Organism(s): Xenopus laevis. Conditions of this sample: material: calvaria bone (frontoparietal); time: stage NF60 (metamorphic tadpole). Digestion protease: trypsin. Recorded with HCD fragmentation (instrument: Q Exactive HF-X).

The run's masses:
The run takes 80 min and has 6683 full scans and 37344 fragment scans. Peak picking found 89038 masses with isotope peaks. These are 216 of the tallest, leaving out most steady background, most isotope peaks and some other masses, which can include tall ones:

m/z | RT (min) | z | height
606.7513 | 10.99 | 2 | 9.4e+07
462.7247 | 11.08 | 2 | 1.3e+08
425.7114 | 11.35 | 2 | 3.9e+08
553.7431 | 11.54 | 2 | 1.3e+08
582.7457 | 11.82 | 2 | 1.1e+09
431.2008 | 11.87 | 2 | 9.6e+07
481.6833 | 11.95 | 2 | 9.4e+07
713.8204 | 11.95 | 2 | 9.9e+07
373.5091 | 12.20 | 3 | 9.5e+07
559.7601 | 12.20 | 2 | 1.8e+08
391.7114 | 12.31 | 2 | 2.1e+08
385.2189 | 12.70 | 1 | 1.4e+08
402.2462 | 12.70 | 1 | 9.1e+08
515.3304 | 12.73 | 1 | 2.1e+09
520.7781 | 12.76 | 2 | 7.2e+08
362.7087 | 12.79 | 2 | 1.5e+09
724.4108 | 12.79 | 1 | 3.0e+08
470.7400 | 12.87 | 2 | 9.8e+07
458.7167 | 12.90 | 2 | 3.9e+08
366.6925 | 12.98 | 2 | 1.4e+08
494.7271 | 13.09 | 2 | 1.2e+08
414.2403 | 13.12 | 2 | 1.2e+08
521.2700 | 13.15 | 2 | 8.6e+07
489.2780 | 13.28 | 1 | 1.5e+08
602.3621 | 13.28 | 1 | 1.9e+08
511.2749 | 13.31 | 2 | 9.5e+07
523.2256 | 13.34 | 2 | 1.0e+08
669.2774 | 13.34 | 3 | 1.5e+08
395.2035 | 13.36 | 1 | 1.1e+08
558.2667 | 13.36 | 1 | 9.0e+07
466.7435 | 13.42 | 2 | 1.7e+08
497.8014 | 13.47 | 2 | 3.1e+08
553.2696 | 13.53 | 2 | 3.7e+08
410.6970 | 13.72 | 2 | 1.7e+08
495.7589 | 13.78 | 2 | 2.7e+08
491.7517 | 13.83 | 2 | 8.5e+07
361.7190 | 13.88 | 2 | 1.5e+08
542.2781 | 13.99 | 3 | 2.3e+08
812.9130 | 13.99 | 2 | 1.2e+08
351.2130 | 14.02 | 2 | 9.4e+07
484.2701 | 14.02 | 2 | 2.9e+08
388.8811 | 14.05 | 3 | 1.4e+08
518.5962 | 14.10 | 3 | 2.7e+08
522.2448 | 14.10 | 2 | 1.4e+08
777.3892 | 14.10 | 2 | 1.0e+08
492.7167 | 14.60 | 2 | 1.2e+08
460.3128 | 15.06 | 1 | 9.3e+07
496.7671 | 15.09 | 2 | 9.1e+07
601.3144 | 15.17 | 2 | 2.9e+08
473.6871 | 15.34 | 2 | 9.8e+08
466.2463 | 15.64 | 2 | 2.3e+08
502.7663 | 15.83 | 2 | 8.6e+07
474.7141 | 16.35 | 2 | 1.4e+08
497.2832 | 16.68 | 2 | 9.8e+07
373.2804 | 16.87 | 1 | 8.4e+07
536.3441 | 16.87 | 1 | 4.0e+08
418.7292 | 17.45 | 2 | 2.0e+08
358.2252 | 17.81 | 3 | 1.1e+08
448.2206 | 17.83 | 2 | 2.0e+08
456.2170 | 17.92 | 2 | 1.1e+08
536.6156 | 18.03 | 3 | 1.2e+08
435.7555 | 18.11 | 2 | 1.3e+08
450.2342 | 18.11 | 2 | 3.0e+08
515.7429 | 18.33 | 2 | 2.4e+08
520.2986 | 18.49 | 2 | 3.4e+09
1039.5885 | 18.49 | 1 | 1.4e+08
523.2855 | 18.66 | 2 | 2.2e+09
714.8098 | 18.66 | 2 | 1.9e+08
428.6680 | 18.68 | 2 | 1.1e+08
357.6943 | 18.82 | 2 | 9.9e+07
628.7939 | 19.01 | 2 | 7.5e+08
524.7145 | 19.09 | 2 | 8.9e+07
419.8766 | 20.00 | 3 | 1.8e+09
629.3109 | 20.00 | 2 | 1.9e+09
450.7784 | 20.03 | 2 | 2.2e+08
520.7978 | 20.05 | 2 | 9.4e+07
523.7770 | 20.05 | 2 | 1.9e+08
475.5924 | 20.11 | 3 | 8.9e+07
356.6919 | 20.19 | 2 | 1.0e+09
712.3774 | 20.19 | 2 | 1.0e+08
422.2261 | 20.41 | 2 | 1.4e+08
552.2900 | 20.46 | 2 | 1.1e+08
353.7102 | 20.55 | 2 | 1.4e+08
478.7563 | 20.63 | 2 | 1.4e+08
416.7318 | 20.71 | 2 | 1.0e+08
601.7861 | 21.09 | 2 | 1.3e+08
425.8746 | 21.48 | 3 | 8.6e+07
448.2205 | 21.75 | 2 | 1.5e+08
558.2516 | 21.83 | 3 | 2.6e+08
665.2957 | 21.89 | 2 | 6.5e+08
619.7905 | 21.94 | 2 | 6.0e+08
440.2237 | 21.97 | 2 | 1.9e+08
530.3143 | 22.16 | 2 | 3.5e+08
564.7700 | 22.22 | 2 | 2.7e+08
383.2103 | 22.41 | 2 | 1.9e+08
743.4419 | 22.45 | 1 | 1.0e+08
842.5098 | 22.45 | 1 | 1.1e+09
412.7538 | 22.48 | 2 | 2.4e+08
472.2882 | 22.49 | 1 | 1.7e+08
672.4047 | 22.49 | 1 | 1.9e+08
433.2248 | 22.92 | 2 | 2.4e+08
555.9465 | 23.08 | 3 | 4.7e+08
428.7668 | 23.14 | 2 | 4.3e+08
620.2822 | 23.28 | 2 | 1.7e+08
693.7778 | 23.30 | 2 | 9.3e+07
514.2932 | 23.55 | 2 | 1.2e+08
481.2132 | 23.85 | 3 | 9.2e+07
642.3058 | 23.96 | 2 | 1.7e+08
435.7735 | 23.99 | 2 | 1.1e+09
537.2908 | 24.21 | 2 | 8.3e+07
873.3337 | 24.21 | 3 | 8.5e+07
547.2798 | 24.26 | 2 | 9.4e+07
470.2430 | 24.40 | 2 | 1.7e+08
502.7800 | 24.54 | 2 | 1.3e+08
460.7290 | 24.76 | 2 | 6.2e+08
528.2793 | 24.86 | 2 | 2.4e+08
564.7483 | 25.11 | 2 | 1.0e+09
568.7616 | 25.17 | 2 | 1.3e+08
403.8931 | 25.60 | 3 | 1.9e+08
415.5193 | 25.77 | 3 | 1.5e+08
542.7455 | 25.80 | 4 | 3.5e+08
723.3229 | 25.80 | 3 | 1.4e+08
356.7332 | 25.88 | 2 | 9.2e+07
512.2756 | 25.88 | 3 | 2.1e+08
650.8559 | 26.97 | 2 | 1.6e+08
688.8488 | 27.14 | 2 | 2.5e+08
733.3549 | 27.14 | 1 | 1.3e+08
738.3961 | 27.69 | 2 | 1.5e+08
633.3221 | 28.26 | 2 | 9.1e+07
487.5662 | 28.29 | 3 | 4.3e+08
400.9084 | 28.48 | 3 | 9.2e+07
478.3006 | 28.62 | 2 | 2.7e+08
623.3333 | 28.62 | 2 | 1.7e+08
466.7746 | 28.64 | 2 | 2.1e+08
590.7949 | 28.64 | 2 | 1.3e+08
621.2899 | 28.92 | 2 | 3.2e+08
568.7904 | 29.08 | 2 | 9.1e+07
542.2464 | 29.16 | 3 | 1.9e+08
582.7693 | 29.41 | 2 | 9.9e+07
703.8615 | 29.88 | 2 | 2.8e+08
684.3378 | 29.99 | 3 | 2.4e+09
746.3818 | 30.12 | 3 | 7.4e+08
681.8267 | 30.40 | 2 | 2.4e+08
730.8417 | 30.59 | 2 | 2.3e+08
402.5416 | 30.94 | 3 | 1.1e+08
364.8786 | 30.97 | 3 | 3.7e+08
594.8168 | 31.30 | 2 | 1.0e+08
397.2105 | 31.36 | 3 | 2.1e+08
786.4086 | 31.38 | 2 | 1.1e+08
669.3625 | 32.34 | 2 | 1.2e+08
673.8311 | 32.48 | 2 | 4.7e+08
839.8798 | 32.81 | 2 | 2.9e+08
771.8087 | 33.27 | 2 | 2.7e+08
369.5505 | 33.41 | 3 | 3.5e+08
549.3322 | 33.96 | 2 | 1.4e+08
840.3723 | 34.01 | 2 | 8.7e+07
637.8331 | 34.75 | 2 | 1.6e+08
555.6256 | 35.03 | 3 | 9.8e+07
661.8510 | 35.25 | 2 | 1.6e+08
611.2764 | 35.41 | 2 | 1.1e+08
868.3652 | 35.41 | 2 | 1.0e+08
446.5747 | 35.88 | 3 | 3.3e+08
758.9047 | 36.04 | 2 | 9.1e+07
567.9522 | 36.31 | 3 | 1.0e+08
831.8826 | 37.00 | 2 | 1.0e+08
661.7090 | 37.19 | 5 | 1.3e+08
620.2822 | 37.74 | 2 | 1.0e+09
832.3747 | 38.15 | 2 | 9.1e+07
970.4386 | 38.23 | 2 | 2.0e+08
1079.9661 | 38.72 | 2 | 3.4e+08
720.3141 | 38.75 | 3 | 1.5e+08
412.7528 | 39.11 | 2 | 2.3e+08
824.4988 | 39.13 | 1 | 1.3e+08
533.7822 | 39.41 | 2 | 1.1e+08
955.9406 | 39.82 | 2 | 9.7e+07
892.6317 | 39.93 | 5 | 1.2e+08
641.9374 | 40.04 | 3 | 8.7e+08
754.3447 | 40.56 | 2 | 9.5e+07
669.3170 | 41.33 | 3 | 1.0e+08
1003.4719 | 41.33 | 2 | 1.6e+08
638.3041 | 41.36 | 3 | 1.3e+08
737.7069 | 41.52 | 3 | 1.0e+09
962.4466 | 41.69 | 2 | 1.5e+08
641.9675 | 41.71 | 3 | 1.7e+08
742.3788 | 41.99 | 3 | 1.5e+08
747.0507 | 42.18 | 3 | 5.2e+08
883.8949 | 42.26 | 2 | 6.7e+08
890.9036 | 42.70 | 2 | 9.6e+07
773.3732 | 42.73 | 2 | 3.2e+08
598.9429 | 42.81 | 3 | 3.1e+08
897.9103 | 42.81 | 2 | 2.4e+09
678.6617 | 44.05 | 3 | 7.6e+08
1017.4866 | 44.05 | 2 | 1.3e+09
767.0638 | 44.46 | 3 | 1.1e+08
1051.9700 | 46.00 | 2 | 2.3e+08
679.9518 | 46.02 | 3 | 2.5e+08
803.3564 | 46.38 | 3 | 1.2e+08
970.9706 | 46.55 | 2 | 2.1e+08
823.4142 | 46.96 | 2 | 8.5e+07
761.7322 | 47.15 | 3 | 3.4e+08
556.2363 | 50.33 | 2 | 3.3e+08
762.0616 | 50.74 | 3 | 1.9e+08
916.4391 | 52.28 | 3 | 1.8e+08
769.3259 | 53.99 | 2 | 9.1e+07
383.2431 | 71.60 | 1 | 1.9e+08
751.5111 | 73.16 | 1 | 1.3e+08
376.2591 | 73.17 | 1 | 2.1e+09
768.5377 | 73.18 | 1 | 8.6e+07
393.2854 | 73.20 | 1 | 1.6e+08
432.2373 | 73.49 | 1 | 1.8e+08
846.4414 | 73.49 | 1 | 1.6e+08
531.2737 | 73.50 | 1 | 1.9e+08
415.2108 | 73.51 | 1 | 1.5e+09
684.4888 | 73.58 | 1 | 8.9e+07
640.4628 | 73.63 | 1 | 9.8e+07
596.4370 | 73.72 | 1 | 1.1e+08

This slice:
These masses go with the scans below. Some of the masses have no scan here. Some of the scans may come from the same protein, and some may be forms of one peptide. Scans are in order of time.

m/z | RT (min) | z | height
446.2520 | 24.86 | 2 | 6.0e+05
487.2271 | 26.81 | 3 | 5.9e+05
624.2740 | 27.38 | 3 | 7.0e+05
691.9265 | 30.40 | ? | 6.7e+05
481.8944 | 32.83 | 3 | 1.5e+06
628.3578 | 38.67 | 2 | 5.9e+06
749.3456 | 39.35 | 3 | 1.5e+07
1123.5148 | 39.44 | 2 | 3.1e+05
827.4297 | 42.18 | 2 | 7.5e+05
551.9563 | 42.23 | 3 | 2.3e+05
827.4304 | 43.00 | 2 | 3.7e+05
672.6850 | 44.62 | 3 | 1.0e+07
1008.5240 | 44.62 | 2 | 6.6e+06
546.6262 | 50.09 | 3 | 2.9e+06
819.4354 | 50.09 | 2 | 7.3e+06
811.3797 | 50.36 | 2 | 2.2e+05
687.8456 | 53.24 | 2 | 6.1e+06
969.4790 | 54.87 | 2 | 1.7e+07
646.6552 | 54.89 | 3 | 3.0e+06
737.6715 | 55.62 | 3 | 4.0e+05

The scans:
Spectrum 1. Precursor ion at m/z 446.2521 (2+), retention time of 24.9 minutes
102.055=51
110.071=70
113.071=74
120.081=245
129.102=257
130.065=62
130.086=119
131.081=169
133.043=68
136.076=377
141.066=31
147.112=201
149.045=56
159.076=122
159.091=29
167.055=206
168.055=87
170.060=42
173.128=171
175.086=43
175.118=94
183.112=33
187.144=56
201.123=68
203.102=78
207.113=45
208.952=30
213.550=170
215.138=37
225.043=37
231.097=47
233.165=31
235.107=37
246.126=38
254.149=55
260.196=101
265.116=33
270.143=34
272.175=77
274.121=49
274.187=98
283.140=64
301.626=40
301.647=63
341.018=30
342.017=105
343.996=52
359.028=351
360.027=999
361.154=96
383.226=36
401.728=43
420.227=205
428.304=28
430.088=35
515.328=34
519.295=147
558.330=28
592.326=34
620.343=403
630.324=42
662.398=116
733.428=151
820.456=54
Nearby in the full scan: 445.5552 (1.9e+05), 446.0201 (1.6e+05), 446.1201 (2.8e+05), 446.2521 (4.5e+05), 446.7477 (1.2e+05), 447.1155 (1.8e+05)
Peaks accounted for: 147.11 y1, 260.20 y2, 420.23 y3, 519.30 y4, 620.34 y5, 733.43 y6, 820.46 y7, 159.08 b2, 129.10 y1-H2O, 130.09 y1-NH3, 401.73 y7-H2O^2+, 141.07 b2-H2O, 254.15 b3-H2O, 131.08 a2, 361.15 int TVC(+57.02), 133.04 C(cam) immonium
Interpretation: ASLTVC(+57.02)LK (0.99)
From: Pentraxin family member (LOC108699321, A0A1L8FBB8)

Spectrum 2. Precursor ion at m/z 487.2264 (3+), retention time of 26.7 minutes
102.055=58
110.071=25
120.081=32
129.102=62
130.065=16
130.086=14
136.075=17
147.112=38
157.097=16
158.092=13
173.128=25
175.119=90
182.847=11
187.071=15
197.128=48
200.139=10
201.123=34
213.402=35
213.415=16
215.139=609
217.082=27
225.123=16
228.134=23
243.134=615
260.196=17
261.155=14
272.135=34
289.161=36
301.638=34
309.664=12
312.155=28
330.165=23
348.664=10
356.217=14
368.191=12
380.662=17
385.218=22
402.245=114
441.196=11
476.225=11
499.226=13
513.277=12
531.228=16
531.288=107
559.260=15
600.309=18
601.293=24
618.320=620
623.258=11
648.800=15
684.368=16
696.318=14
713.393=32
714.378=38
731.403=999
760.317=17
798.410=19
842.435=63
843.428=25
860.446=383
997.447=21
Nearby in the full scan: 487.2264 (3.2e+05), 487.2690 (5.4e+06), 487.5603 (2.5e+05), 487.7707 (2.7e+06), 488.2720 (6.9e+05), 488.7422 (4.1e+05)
Peaks accounted for: 175.12 y1, 476.23 y3, 623.26 y4, 760.32 y5, 380.66 y5^2+, 531.23 y8^2+, 157.10 b2, 158.09 y1-NH3, 272.14 y2-H2O, 559.26 y4-CH4SO, 696.32 y5-CH4SO, 348.66 y5-CH4SO^2+, 997.45 y8-CH4SO, 499.23 y8-CH4SO^2+, 129.10 a2, 102.06 E immonium, 110.07 H immonium
Interpretation: VGEISDVHM(+15.99)WDR (0.90)
From: Pentraxin family member (LOC108699321, A0A1L8FBB8)

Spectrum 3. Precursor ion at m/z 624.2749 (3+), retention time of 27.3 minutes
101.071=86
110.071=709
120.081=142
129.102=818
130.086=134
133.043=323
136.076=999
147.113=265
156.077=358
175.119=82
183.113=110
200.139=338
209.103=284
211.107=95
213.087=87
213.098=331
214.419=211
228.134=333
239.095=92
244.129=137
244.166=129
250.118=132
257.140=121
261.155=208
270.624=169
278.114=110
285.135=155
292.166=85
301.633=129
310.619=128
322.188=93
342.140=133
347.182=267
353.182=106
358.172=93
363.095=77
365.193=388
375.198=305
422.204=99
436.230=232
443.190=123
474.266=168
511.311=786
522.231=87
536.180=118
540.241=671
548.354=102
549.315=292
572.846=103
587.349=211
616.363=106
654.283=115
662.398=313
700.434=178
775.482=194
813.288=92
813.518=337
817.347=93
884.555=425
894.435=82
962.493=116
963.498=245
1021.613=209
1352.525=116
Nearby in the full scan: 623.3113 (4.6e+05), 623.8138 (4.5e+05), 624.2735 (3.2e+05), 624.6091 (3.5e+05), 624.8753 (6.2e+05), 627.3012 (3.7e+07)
Peaks accounted for: 156.08 y1, 213.10 y2, 342.14 y3, 443.19 y4, 540.24 y5, 270.62 y5^2+, 654.28 y6, 817.35 y7, 1352.53 y11, 228.13 b2, 894.44 b7, 522.23 y5-H2O, 211.11 b2-NH3, 200.14 a2, 536.18 int PDYC(+57.02), 813.29 int PDYC(+57.02)YN, 110.07 H immonium, 133.04 C(cam) immonium, 136.08 Y immonium
Interpretation: INYKPDYC(+57.02)YNPTEGH (0.99)
From: Pentraxin family member (LOC108699321, A0A1L8FBB8)

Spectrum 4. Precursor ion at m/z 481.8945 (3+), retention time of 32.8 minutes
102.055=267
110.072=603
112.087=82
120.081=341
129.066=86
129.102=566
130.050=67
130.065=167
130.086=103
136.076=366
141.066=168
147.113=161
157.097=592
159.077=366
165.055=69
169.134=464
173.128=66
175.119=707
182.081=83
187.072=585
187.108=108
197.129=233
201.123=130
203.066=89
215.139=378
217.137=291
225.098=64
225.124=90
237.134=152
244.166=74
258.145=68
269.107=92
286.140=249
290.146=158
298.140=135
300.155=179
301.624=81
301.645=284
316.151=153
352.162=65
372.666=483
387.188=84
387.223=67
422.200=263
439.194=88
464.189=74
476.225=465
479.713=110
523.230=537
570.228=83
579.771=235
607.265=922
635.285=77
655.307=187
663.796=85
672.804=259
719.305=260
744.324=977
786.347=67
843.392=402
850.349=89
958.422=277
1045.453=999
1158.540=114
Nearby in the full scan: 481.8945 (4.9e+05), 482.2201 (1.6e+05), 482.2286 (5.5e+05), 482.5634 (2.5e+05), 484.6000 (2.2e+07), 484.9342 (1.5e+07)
Relative to scan 2, this peptide measures about 16.00 Da lighter. Recurring here: that scan's b2, y1 and y3. Moved by the same mass, divided by the ion's charge: that scan's y4 to 607.27, y5 to 744.32, y5^2+ to 372.67, y8^2+ to 523.23.
Peaks accounted for: 175.12 y1, 290.15 y2, 476.23 y3, 607.27 y4, 744.32 y5, 372.67 y5^2+, 843.39 y6, 422.20 y6^2+, 958.42 y7, 479.71 y7^2+, 1045.45 y8, 523.23 y8^2+, 1158.54 y9, 579.77 y9^2+, 672.80 y11^2+, 157.10 b2, 286.14 b3, 635.29 b11^2+, 663.80 y11-H2O^2+, 129.10 a2, 258.15 a3, 159.08 int GE-CO, 173.13 int IS-CO, 187.07 int GE, 201.12 int IS, 203.07 int SD, 237.13 int VH, 269.11 int HM, 298.14 int ISD-H2O, 300.16 int GEI, 316.15 int ISD, 352.16 int DVH, 387.19 int GEIS, 439.19 int SDVH, 102.06 E immonium, 110.07 H immonium, 112.09 R-NH3 immonium
Interpretation: VGEISDVHMWDR (0.99)
From: Pentraxin family member (LOC108699321, A0A1L8FBB8)

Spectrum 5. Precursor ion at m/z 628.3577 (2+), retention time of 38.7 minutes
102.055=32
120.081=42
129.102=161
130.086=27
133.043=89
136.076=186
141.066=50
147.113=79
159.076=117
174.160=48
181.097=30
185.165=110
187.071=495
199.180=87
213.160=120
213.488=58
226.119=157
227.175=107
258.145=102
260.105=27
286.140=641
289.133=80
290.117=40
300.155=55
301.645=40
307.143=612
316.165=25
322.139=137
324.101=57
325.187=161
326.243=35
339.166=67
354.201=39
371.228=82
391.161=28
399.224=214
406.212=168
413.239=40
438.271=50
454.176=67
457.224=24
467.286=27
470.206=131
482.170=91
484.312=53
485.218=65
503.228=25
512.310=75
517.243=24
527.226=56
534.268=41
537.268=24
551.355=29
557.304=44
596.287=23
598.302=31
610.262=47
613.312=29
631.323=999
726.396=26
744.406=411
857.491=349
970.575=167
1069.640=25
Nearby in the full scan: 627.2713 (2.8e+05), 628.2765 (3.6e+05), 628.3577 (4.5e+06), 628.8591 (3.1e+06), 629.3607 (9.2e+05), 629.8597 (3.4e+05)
Peaks accounted for: 147.11 y1, 307.14 y2, 406.21 y3, 534.27 y4, 631.32 y5, 316.17 y5^2+, 744.41 y6, 857.49 y7, 970.58 y8, 1069.64 y9, 187.07 b2, 286.14 b3, 399.22 b4, 512.31 b5, 129.10 y1-H2O, 130.09 y1-NH3, 289.13 y2-H2O, 290.12 y2-NH3, 517.24 y4-NH3, 159.08 a2, 258.15 a3, 371.23 a4, 484.31 a5, 185.17 int VI-CO, 199.18 int II-CO, 213.16 int VI, 226.12 int PQ, 227.18 int II, 260.11 int VC(+57.02), 325.19 int PQV, 326.24 int VII, 438.27 int LPQV, 485.22 int PQVC(+57.02), 102.06 E immonium, 133.04 C(cam) immonium
Interpretation: GEVIILPQVC(+57.02)K (0.99)
From: a variant or close relative of Pentraxin family member (LOC108699321, A0A1L8FBB8)

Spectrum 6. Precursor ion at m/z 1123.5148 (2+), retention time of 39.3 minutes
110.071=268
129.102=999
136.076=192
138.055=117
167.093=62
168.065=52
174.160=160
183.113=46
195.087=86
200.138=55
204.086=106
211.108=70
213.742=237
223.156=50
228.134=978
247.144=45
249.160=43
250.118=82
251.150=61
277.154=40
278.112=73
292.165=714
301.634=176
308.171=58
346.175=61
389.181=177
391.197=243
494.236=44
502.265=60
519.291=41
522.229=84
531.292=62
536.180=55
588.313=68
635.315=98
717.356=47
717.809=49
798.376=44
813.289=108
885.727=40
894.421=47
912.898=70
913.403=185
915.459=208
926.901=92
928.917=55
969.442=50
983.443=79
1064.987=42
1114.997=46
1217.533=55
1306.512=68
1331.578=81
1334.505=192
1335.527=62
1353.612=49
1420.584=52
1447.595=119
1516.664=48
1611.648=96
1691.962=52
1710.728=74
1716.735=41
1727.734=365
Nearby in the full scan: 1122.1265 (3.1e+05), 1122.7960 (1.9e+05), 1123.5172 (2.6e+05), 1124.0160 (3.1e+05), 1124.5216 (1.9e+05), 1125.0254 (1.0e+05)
Against scan 3, this peptide measures about 375.21 Da heavier. Shared peaks include that scan's b2. Moved by the same mass: scan 3's y1 to 531.29 (y4 here), y2 to 588.31 (y5 here), y3 to 717.36 (y6 here), y5 to 915.46 (y8 here), y11 to 1727.73 (y14 here).
Peaks accounted for: 531.29 y4, 588.31 y5, 717.36 y6, 915.46 y8, 1727.73 y14, 228.13 b2, 391.20 b3, 519.29 b4, 1217.53 b9, 1331.58 b10, 926.90 b15^2+, 983.44 b16^2+, 211.11 b2-NH3, 502.27 b4-NH3, 200.14 a2, 1115.00 precursor-NH3^2+, 308.17 int GHL, 522.23 int PTEGH, 536.18 int PDYC(+57.02), 635.32 int PTEGHL, 813.29 int PDYC(+57.02)YN, 110.07 H immonium, 136.08 Y immonium
Interpretation: INYKPDYC(+57.02)YNPTEGHLYV (0.99)
From: Pentraxin family member (LOC108699321, A0A1L8FBB8)

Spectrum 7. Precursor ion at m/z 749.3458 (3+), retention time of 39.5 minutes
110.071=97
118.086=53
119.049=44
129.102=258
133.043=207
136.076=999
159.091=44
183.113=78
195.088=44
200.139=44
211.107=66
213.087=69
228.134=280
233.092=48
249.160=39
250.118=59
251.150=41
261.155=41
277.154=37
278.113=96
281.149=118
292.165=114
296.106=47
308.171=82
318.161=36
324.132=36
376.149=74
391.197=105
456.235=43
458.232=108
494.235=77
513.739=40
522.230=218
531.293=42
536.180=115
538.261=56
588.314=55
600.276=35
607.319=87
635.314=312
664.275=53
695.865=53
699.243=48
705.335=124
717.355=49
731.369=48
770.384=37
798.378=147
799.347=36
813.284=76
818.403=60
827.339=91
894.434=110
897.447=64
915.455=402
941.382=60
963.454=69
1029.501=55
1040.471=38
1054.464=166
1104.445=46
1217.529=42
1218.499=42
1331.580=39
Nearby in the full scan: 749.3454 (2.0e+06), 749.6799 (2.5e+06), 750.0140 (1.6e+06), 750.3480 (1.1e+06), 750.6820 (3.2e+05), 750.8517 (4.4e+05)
Same neutral mass as scan 6, in a different charge state and at about the same time. The peaks in common include scan 6's b2, b3, b9, b10, y4, y5, y6 and y8.
Peaks accounted for: 118.09 y1, 281.15 y2, 531.29 y4, 588.31 y5, 717.36 y6, 818.40 y7, 915.46 y8, 458.23 y8^2+, 1029.50 y9, 228.13 b2, 391.20 b3, 731.37 b6, 894.43 b7, 1054.46 b8, 1217.53 b9, 1331.58 b10, 897.45 y8-H2O, 211.11 b2-NH3, 200.14 a2, 195.09 int GH, 213.09 int PD, 249.16 int LY-CO, 250.12 int NY-CO, 251.15 int HL, 277.15 int LY, 278.11 int NY, 292.17 int YK, 308.17 int GHL, 324.13 int EGH, 376.15 int PDY, 522.23 int PTEGH, 536.18 int PDYC(+57.02), 635.31 int PTEGHL, 699.24 int PDYC(+57.02)Y, 813.28 int PDYC(+57.02)YN, 110.07 H immonium, 133.04 C(cam) immonium, 136.08 Y immonium
Interpretation: INYKPDYC(+57.02)YNPTEGHLYV (0.99)
From: Pentraxin family member (LOC108699321, A0A1L8FBB8)

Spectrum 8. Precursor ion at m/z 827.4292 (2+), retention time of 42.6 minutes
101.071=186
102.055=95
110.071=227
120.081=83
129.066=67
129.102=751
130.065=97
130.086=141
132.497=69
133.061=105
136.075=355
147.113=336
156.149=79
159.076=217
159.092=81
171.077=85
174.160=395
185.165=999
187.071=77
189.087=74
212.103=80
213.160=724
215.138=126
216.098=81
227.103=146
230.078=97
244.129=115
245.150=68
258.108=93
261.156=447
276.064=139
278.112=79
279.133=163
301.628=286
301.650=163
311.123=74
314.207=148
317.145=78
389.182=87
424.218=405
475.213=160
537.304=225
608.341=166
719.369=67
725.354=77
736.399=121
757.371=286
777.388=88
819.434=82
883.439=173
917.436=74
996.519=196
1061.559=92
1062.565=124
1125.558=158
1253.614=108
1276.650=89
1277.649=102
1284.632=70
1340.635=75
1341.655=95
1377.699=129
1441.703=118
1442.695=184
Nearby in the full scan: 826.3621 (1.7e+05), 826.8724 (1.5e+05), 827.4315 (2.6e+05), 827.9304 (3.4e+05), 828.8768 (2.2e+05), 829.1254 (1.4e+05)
Peaks accounted for: 147.11 y1, 261.16 y2, 424.22 y3, 537.30 y4, 608.34 y5, 736.40 y6, 883.44 y7, 996.52 y8, 1125.56 y9, 1253.61 y10, 1441.70 y12, 213.16 b2, 314.21 b3, 129.10 y1-H2O, 130.09 y1-NH3, 244.13 y2-NH3, 719.37 y6-NH3, 819.43 y7-CH4SO, 1061.56 y9-CH4SO, 1276.65 y11-CH4SO, 1377.70 y12-CH4SO, 185.17 a2, 171.08 int TS-H2O, 189.09 int TS, 215.14 int LT, 216.10 int SQ, 258.11 int QE, 278.11 int YN, 317.15 int TSQ, 389.18 int LM(+15.99)Q, 101.07 Q immonium, 102.06 E immonium, 136.08 Y immonium, 1277.65 y11-CH4SO 13C, 1442.70 y12 13C
Interpretation: VLTSQELM(+15.99)QALYNK (0.99)
From: Pentraxin family member (LOC108699321, A0A1L8FBB8)

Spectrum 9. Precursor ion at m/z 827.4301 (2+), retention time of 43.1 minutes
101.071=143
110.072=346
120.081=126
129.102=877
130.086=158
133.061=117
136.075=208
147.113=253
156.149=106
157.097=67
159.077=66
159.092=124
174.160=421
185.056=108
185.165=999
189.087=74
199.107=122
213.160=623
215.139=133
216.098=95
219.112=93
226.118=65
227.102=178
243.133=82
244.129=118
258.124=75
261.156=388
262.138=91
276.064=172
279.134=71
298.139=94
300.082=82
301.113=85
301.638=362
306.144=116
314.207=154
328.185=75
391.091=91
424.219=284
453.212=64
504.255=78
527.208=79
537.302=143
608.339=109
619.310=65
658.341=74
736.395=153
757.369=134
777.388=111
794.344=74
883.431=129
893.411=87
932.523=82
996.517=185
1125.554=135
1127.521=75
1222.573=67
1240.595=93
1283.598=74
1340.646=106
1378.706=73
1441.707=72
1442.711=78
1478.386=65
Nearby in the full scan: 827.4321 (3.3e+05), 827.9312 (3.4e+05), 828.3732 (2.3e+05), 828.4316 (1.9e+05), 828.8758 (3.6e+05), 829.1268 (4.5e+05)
Same precursor as scan 8 and at about the same time. The peaks in common include that scan's y3, y4, y5, y6, y7, y8, y9 and y12.
Peaks accounted for: 147.11 y1, 261.16 y2, 424.22 y3, 537.30 y4, 608.34 y5, 736.40 y6, 883.43 y7, 996.52 y8, 1125.55 y9, 1340.65 y11, 1441.71 y12, 213.16 b2, 314.21 b3, 658.34 b6, 129.10 y1-H2O, 130.09 y1-NH3, 244.13 y2-NH3, 932.52 y8-CH4SO, 185.17 a2, 189.09 int TS, 215.14 int LT, 216.10 int SQ, 243.13 int EL, 101.07 Q immonium, 136.08 Y immonium, 1442.71 y12 13C
Interpretation: VLTSQELM(+15.99)QALYNK (0.99)
From: Pentraxin family member (LOC108699321, A0A1L8FBB8)

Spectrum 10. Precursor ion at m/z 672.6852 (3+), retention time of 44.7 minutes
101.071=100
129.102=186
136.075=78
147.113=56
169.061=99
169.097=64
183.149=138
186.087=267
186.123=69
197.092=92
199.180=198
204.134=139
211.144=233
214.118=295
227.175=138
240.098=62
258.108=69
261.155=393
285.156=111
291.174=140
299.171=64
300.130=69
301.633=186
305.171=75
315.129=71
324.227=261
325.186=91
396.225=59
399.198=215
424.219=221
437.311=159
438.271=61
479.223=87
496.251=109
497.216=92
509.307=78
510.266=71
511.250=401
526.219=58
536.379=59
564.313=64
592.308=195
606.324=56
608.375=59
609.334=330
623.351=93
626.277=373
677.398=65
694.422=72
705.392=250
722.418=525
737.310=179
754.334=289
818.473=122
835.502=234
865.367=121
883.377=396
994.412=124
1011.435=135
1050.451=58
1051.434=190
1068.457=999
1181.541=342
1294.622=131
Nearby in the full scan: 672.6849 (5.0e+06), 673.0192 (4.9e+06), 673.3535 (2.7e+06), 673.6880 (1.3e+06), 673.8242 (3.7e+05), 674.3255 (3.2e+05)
Peaks accounted for: 147.11 y1, 204.13 y2, 261.16 y3, 424.22 y4, 511.25 y5, 626.28 y6, 754.33 y7, 883.38 y8, 1011.44 y9, 1068.46 y10, 1181.54 y11, 1294.62 y12, 214.12 b2, 285.16 b3, 399.20 b4, 496.25 b5, 609.33 b6, 722.42 b7, 835.50 b8, 129.10 y1-H2O, 737.31 y7-NH3, 865.37 y8-H2O, 994.41 y9-NH3, 497.22 y9-H2O^2+, 1050.45 y10-H2O, 1051.43 y10-NH3, 526.22 y10-NH3^2+, 197.09 b2-NH3, 479.22 b5-NH3, 592.31 b6-NH3, 705.39 b7-NH3, 818.47 b8-NH3, 186.12 a2, 694.42 a7, 183.15 int PI-CO, 186.09 int NA, 199.18 int II-CO, 211.14 int PI, 227.18 int II, 240.10 int QE-H2O, 258.11 int QE, 299.17 int IGQ, 300.13 int NAN, 315.13 int GQE, 324.23 int PII, 325.19 int NPI, 396.23 int ANPI, 437.31 int PIII, 438.27 int NPII, 101.07 Q immonium, 136.08 Y immonium
Interpretation: VNANPIIIIGQEQDSYGGK (0.99)
From: Pentraxin family member (LOC108699321, A0A1L8FBB8)

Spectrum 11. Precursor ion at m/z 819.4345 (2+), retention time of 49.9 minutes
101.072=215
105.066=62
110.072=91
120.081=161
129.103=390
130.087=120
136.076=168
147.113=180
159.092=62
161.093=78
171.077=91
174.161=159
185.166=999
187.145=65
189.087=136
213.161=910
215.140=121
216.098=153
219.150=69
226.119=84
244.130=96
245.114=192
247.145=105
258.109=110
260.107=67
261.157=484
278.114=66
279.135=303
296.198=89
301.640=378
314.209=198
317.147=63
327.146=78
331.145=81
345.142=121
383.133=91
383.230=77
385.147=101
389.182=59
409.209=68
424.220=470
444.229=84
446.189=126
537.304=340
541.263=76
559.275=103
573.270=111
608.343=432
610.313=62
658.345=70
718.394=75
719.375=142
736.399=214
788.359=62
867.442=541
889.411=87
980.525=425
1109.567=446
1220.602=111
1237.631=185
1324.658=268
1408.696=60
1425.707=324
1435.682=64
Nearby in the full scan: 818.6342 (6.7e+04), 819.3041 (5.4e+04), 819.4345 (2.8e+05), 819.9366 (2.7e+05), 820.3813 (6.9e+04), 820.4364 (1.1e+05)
Relative to scan 8, the neutral mass is about 15.99 Da lighter. Shared peaks include scan 8's b2, b3, y1, y2, y3, y4, y5 and y6. Moved by the same mass: that scan's y7 to 867.44, y8 to 980.53, y9 to 1109.57, y10 to 1237.63, y12 to 1425.71.
Peaks accounted for: 147.11 y1, 261.16 y2, 424.22 y3, 537.30 y4, 608.34 y5, 736.40 y6, 867.44 y7, 980.53 y8, 1109.57 y9, 1237.63 y10, 1324.66 y11, 1425.71 y12, 213.16 b2, 314.21 b3, 658.35 b6, 129.10 y1-H2O, 130.09 y1-NH3, 244.13 y2-NH3, 719.38 y6-NH3, 1220.60 y10-NH3, 610.31 y10-H2O^2+, 296.20 b3-H2O, 383.23 b4-H2O, 185.17 a2, 161.09 int TS-CO, 171.08 int TS-H2O, 187.15 int LT-CO, 189.09 int TS, 215.14 int LT, 216.10 int SQ, 258.11 int QE, 260.11 int MQ, 278.11 int YN, 317.15 int TSQ, 331.15 int MQA, 345.14 int SQE, 444.23 int LMQA, 446.19 int TSQE, 101.07 Q immonium, 136.08 Y immonium
Interpretation: VLTSQELMQALYNK (0.99)
From: Pentraxin family member (LOC108699321, A0A1L8FBB8)

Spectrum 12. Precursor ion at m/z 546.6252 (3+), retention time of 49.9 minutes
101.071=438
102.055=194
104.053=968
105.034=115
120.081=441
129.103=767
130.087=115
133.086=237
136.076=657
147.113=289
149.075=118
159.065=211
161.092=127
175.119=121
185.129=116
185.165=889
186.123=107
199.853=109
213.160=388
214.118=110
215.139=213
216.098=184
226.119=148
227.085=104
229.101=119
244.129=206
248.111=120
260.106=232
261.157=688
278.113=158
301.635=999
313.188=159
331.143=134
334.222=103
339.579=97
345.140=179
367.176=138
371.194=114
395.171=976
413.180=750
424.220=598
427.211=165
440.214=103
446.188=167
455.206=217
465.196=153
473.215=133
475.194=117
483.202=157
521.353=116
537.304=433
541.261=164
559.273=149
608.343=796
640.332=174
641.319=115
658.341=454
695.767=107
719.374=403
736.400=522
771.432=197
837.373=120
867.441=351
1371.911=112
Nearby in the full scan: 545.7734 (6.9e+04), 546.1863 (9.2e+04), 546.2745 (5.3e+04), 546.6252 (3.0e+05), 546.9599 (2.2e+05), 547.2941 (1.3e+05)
The same neutral mass as scan 11, at another charge and at about the same time. Recurring here: scan 11's b6, y1, y2, y3, y4, y5, y6 and y7.
Peaks accounted for: 147.11 y1, 261.16 y2, 424.22 y3, 537.30 y4, 608.34 y5, 736.40 y6, 867.44 y7, 213.16 b2, 658.34 b6, 771.43 b7, 129.10 y1-H2O, 130.09 y1-NH3, 244.13 y2-NH3, 719.37 y6-NH3, 640.33 b6-H2O, 641.32 b6-NH3, 185.17 a2, 185.13 int AL, 215.14 int LT, 216.10 int SQ, 260.11 int MQ, 278.11 int YN, 313.19 int QAL, 331.14 int MQA, 345.14 int SQE, 371.19 int QEL, 446.19 int TSQE, 101.07 Q immonium, 102.06 E immonium, 104.05 M immonium, 136.08 Y immonium
Interpretation: VLTSQELMQALYNK (0.99)
From: Pentraxin family member (LOC108699321, A0A1L8FBB8)

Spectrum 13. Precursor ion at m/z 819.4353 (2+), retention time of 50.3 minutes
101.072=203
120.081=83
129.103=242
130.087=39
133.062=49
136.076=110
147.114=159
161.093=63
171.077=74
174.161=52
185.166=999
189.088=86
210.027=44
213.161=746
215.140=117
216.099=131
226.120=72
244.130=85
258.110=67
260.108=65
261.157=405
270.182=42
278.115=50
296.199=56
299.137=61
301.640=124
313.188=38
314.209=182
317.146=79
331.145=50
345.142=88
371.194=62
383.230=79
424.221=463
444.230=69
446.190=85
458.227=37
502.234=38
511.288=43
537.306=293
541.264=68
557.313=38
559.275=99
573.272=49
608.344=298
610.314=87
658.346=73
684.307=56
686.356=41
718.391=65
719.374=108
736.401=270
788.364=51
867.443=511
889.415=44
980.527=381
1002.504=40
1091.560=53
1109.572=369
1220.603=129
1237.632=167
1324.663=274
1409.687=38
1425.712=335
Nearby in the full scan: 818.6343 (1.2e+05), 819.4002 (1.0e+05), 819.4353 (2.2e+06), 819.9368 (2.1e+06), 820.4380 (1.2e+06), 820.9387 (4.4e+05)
The same precursor as scan 11 and at about the same time. The peaks in common include that scan's y5, y6, y7, y8, y9, y10, y11 and y12.
Peaks accounted for: 147.11 y1, 261.16 y2, 424.22 y3, 537.31 y4, 608.34 y5, 736.40 y6, 867.44 y7, 980.53 y8, 1109.57 y9, 1237.63 y10, 1324.66 y11, 1425.71 y12, 213.16 b2, 314.21 b3, 658.35 b6, 129.10 y1-H2O, 130.09 y1-NH3, 244.13 y2-NH3, 719.37 y6-NH3, 1091.56 y9-H2O, 1220.60 y10-NH3, 610.31 y10-H2O^2+, 296.20 b3-H2O, 383.23 b4-H2O, 511.29 b5-H2O, 185.17 a2, 161.09 int TS-CO, 171.08 int TS-H2O, 189.09 int TS, 215.14 int LT, 216.10 int SQ, 258.11 int QE, 260.11 int MQ, 278.12 int YN, 299.14 int TSQ-H2O, 313.19 int QAL, 317.15 int TSQ, 331.15 int MQA, 345.14 int SQE, 371.19 int QEL, 444.23 int LMQA, 446.19 int TSQE, 458.23 int SQEL, 502.23 int QELM, 101.07 Q immonium, 136.08 Y immonium
Interpretation: VLTSQELMQALYNK (0.99)
From: Pentraxin family member (LOC108699321, A0A1L8FBB8)

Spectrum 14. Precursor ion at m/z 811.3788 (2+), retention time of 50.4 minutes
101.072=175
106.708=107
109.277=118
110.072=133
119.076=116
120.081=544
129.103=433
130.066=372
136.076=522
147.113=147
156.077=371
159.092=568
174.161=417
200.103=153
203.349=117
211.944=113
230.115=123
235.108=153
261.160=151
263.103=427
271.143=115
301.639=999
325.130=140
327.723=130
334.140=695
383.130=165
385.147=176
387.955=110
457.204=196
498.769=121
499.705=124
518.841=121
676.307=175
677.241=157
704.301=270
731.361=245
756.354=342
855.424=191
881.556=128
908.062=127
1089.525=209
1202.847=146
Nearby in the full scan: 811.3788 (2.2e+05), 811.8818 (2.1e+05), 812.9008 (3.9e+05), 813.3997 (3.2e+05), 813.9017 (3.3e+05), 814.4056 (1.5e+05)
Peaks accounted for: 156.08 y1, 457.20 y4, 756.35 y7, 855.42 y8, 1089.53 y10, 263.10 b2, 334.14 b3, 235.11 a2, 271.14 int AAQ, 101.07 Q immonium, 110.07 H immonium, 120.08 F immonium
Interpretation: FDAAQSFVGEISDVH (0.99)
From: Pentraxin family member (LOC108699321, A0A1L8FBB8)

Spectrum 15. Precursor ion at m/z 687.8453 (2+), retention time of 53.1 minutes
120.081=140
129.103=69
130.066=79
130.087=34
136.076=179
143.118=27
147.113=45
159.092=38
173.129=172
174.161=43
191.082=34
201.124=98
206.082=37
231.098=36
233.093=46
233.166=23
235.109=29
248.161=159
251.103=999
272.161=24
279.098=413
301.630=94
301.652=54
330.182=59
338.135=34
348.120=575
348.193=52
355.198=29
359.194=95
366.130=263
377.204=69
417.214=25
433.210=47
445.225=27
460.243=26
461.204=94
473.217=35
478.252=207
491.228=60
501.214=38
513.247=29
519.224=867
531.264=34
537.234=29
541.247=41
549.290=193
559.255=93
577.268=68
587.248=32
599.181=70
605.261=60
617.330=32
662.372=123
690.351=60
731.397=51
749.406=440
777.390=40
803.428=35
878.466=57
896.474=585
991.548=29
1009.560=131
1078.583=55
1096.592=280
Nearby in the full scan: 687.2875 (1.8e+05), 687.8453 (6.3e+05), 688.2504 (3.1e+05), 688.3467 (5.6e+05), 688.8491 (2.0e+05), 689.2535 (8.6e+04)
Peaks accounted for: 147.11 y1, 248.16 y2, 377.20 y3, 478.25 y4, 549.29 y5, 662.37 y6, 749.41 y7, 896.47 y8, 1009.56 y9, 1096.59 y10, 279.10 b2, 366.13 b3, 129.10 y1-H2O, 130.09 y1-NH3, 359.19 y3-H2O, 460.24 y4-H2O, 731.40 y7-H2O, 878.47 y8-H2O, 991.55 y9-H2O, 1078.58 y10-H2O, 348.12 b3-H2O, 461.20 b4-H2O, 251.10 a2, 338.14 a3, 173.13 int SL-CO, 201.12 int SL, 231.10 int TE, 235.11 int FS, 272.16 int SLA, 330.18 int SLF-H2O, 348.19 int SLF, 120.08 F immonium, 136.08 Y immonium
Interpretation: DYSLFSLATETK (0.99)
From: Pentraxin family member (LOC108699321, A0A1L8FBB8)

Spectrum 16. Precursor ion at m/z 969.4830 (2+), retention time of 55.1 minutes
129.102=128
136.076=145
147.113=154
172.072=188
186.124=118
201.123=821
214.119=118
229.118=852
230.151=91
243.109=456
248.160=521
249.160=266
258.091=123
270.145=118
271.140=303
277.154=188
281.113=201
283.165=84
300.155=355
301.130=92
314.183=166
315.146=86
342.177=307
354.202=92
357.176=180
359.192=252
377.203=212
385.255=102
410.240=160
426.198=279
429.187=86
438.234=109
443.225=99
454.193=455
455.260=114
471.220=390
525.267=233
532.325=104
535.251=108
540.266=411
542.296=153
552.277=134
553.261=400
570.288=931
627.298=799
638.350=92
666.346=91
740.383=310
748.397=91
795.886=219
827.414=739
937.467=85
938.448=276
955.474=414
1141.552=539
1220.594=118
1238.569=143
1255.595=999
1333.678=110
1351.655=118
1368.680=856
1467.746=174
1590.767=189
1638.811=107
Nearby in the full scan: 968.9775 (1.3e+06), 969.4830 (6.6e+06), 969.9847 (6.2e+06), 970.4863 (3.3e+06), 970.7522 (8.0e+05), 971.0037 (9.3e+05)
Peaks accounted for: 147.11 y1, 248.16 y2, 377.20 y3, 540.27 y4, 627.30 y5, 740.38 y6, 827.41 y7, 955.47 y8, 1141.55 y9, 1255.60 y10, 1368.68 y11, 1467.75 y12, 1638.81 y14, 229.12 b2, 300.16 b3, 357.18 b4, 471.22 b5, 570.29 b6, 129.10 y1-H2O, 230.15 y2-H2O, 359.19 y3-H2O, 937.47 y8-H2O, 938.45 y8-NH3, 1238.57 y10-NH3, 1351.66 y11-NH3, 454.19 b5-NH3, 552.28 b6-H2O, 553.26 b6-NH3, 666.35 b7-NH3, 201.12 a2, 443.23 a5, 542.30 a6, 172.07 int GN, 186.12 int NV-CO, 214.12 int NV, 243.11 int AGN, 271.14 int GNV, 301.13 int NW, 315.15 int WQ, 342.18 int AGNV, 429.19 int NWQ, 136.08 Y immonium
Interpretation: DLAGNVINWQSLSYETK (0.99)
From: Pentraxin family member (LOC108699321, A0A1L8FBB8)

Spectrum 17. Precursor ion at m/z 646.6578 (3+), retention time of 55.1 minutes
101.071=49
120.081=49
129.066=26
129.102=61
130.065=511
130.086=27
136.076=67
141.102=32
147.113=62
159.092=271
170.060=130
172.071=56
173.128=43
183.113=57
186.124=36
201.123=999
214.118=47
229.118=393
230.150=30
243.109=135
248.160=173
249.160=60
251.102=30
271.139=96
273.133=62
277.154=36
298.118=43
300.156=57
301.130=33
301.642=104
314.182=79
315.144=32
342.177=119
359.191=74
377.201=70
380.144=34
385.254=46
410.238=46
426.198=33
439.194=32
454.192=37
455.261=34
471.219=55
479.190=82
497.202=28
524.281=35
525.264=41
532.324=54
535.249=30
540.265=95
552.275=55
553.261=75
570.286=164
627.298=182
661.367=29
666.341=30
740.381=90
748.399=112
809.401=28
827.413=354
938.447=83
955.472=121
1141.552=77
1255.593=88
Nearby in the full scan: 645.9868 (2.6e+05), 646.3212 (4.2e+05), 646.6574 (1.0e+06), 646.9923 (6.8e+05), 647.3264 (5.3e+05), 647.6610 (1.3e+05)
The same neutral mass as scan 16, at another charge and at about the same time. Shared peaks include scan 16's y3, y4, y5, y6, y7, y8, y9 and y10.
Peaks accounted for: 147.11 y1, 248.16 y2, 377.20 y3, 540.27 y4, 627.30 y5, 740.38 y6, 827.41 y7, 955.47 y8, 1141.55 y9, 1255.59 y10, 229.12 b2, 300.16 b3, 471.22 b5, 570.29 b6, 129.10 y1-H2O, 130.09 y1-NH3, 230.15 y2-H2O, 359.19 y3-H2O, 809.40 y7-H2O, 938.45 y8-NH3, 454.19 b5-NH3, 552.28 b6-H2O, 553.26 b6-NH3, 666.34 b7-NH3, 201.12 a2, 129.07 int AG, 172.07 int GN, 186.12 int NV-CO, 214.12 int NV, 243.11 int AGN, 251.10 int SY, 271.14 int GNV, 273.13 int NW-CO, 301.13 int NW, 315.14 int WQ, 342.18 int AGNV, 380.14 int SYE, 101.07 Q immonium, 136.08 Y immonium, 159.09 W immonium
Interpretation: DLAGNVINWQSLSYETK (0.99)
From: Pentraxin family member (LOC108699321, A0A1L8FBB8)

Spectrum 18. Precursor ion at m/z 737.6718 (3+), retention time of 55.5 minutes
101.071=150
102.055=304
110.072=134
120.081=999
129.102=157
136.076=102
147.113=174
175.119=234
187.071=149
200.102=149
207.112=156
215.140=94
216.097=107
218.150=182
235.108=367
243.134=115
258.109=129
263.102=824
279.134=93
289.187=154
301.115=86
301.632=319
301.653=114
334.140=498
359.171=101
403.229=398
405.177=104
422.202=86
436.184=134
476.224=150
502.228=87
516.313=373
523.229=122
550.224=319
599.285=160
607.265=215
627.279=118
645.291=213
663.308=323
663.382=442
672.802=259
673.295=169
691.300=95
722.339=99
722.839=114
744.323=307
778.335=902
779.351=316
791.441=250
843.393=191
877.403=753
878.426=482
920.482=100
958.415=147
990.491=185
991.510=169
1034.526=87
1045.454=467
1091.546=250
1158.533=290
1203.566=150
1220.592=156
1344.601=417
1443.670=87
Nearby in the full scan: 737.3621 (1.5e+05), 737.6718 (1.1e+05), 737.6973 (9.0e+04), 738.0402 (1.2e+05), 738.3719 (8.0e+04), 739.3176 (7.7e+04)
Peaks accounted for: 175.12 y1, 476.22 y3, 607.27 y4, 744.32 y5, 843.39 y6, 422.20 y6^2+, 958.42 y7, 1045.45 y8, 523.23 y8^2+, 1158.53 y9, 1344.60 y11, 672.80 y11^2+, 1443.67 y12, 722.34 y12^2+, 263.10 b2, 334.14 b3, 405.18 b4, 235.11 a2, 258.11 int DAA, 101.07 Q immonium, 102.06 E immonium, 110.07 H immonium, 120.08 F immonium, 722.84 y12^2+ 13C
Interpretation: FDAAQSFVGEISDVHMWDR picked at isotope +1 (0.99)
From: Pentraxin family member (LOC108699321, A0A1L8FBB8)

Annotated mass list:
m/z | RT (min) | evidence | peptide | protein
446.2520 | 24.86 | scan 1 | ASLTVC(+57.02)LK | Pentraxin family member (A0A1L8FBB8)
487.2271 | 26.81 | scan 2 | VGEISDVHM(+15.99)WDR | Pentraxin family member (A0A1L8FBB8)
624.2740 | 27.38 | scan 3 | INYKPDYC(+57.02)YNPTEGH | Pentraxin family member (A0A1L8FBB8)
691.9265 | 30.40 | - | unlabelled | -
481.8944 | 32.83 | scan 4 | VGEISDVHMWDR | Pentraxin family member (A0A1L8FBB8)
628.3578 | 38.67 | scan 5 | GEVIILPQVC(+57.02)K | a variant or close relative of Pentraxin family member (A0A1L8FBB8)
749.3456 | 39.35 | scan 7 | INYKPDYC(+57.02)YNPTEGHLYV | Pentraxin family member (A0A1L8FBB8)
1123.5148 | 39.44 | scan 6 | INYKPDYC(+57.02)YNPTEGHLYV | Pentraxin family member (A0A1L8FBB8)
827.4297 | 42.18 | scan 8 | VLTSQELM(+15.99)QALYNK | Pentraxin family member (A0A1L8FBB8)
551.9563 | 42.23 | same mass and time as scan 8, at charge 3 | VLTSQELM(+15.99)QALYNK | Pentraxin family member (A0A1L8FBB8)
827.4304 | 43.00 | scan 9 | VLTSQELM(+15.99)QALYNK | Pentraxin family member (A0A1L8FBB8)
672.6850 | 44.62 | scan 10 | VNANPIIIIGQEQDSYGGK | Pentraxin family member (A0A1L8FBB8)
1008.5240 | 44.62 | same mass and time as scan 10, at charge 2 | VNANPIIIIGQEQDSYGGK | Pentraxin family member (A0A1L8FBB8)
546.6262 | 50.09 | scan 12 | VLTSQELMQALYNK | Pentraxin family member (A0A1L8FBB8)
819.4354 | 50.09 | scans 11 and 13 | VLTSQELMQALYNK | Pentraxin family member (A0A1L8FBB8)
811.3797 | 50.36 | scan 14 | FDAAQSFVGEISDVH | Pentraxin family member (A0A1L8FBB8)
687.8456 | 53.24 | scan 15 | DYSLFSLATETK | Pentraxin family member (A0A1L8FBB8)
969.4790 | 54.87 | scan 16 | DLAGNVINWQSLSYETK | Pentraxin family member (A0A1L8FBB8)
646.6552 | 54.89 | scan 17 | DLAGNVINWQSLSYETK | Pentraxin family member (A0A1L8FBB8)
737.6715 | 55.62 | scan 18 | FDAAQSFVGEISDVHMWDR picked at isotope +1 | Pentraxin family member (A0A1L8FBB8)

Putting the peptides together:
- Scans 1, 2, 3, 4, 5, 6, 7, 8, 9, 10, 11, 12, 13, 14, 15, 16, 17 and 18: 11 peptides of Pentraxin family member (LOC108699321, A0A1L8FBB8) or of its close relatives.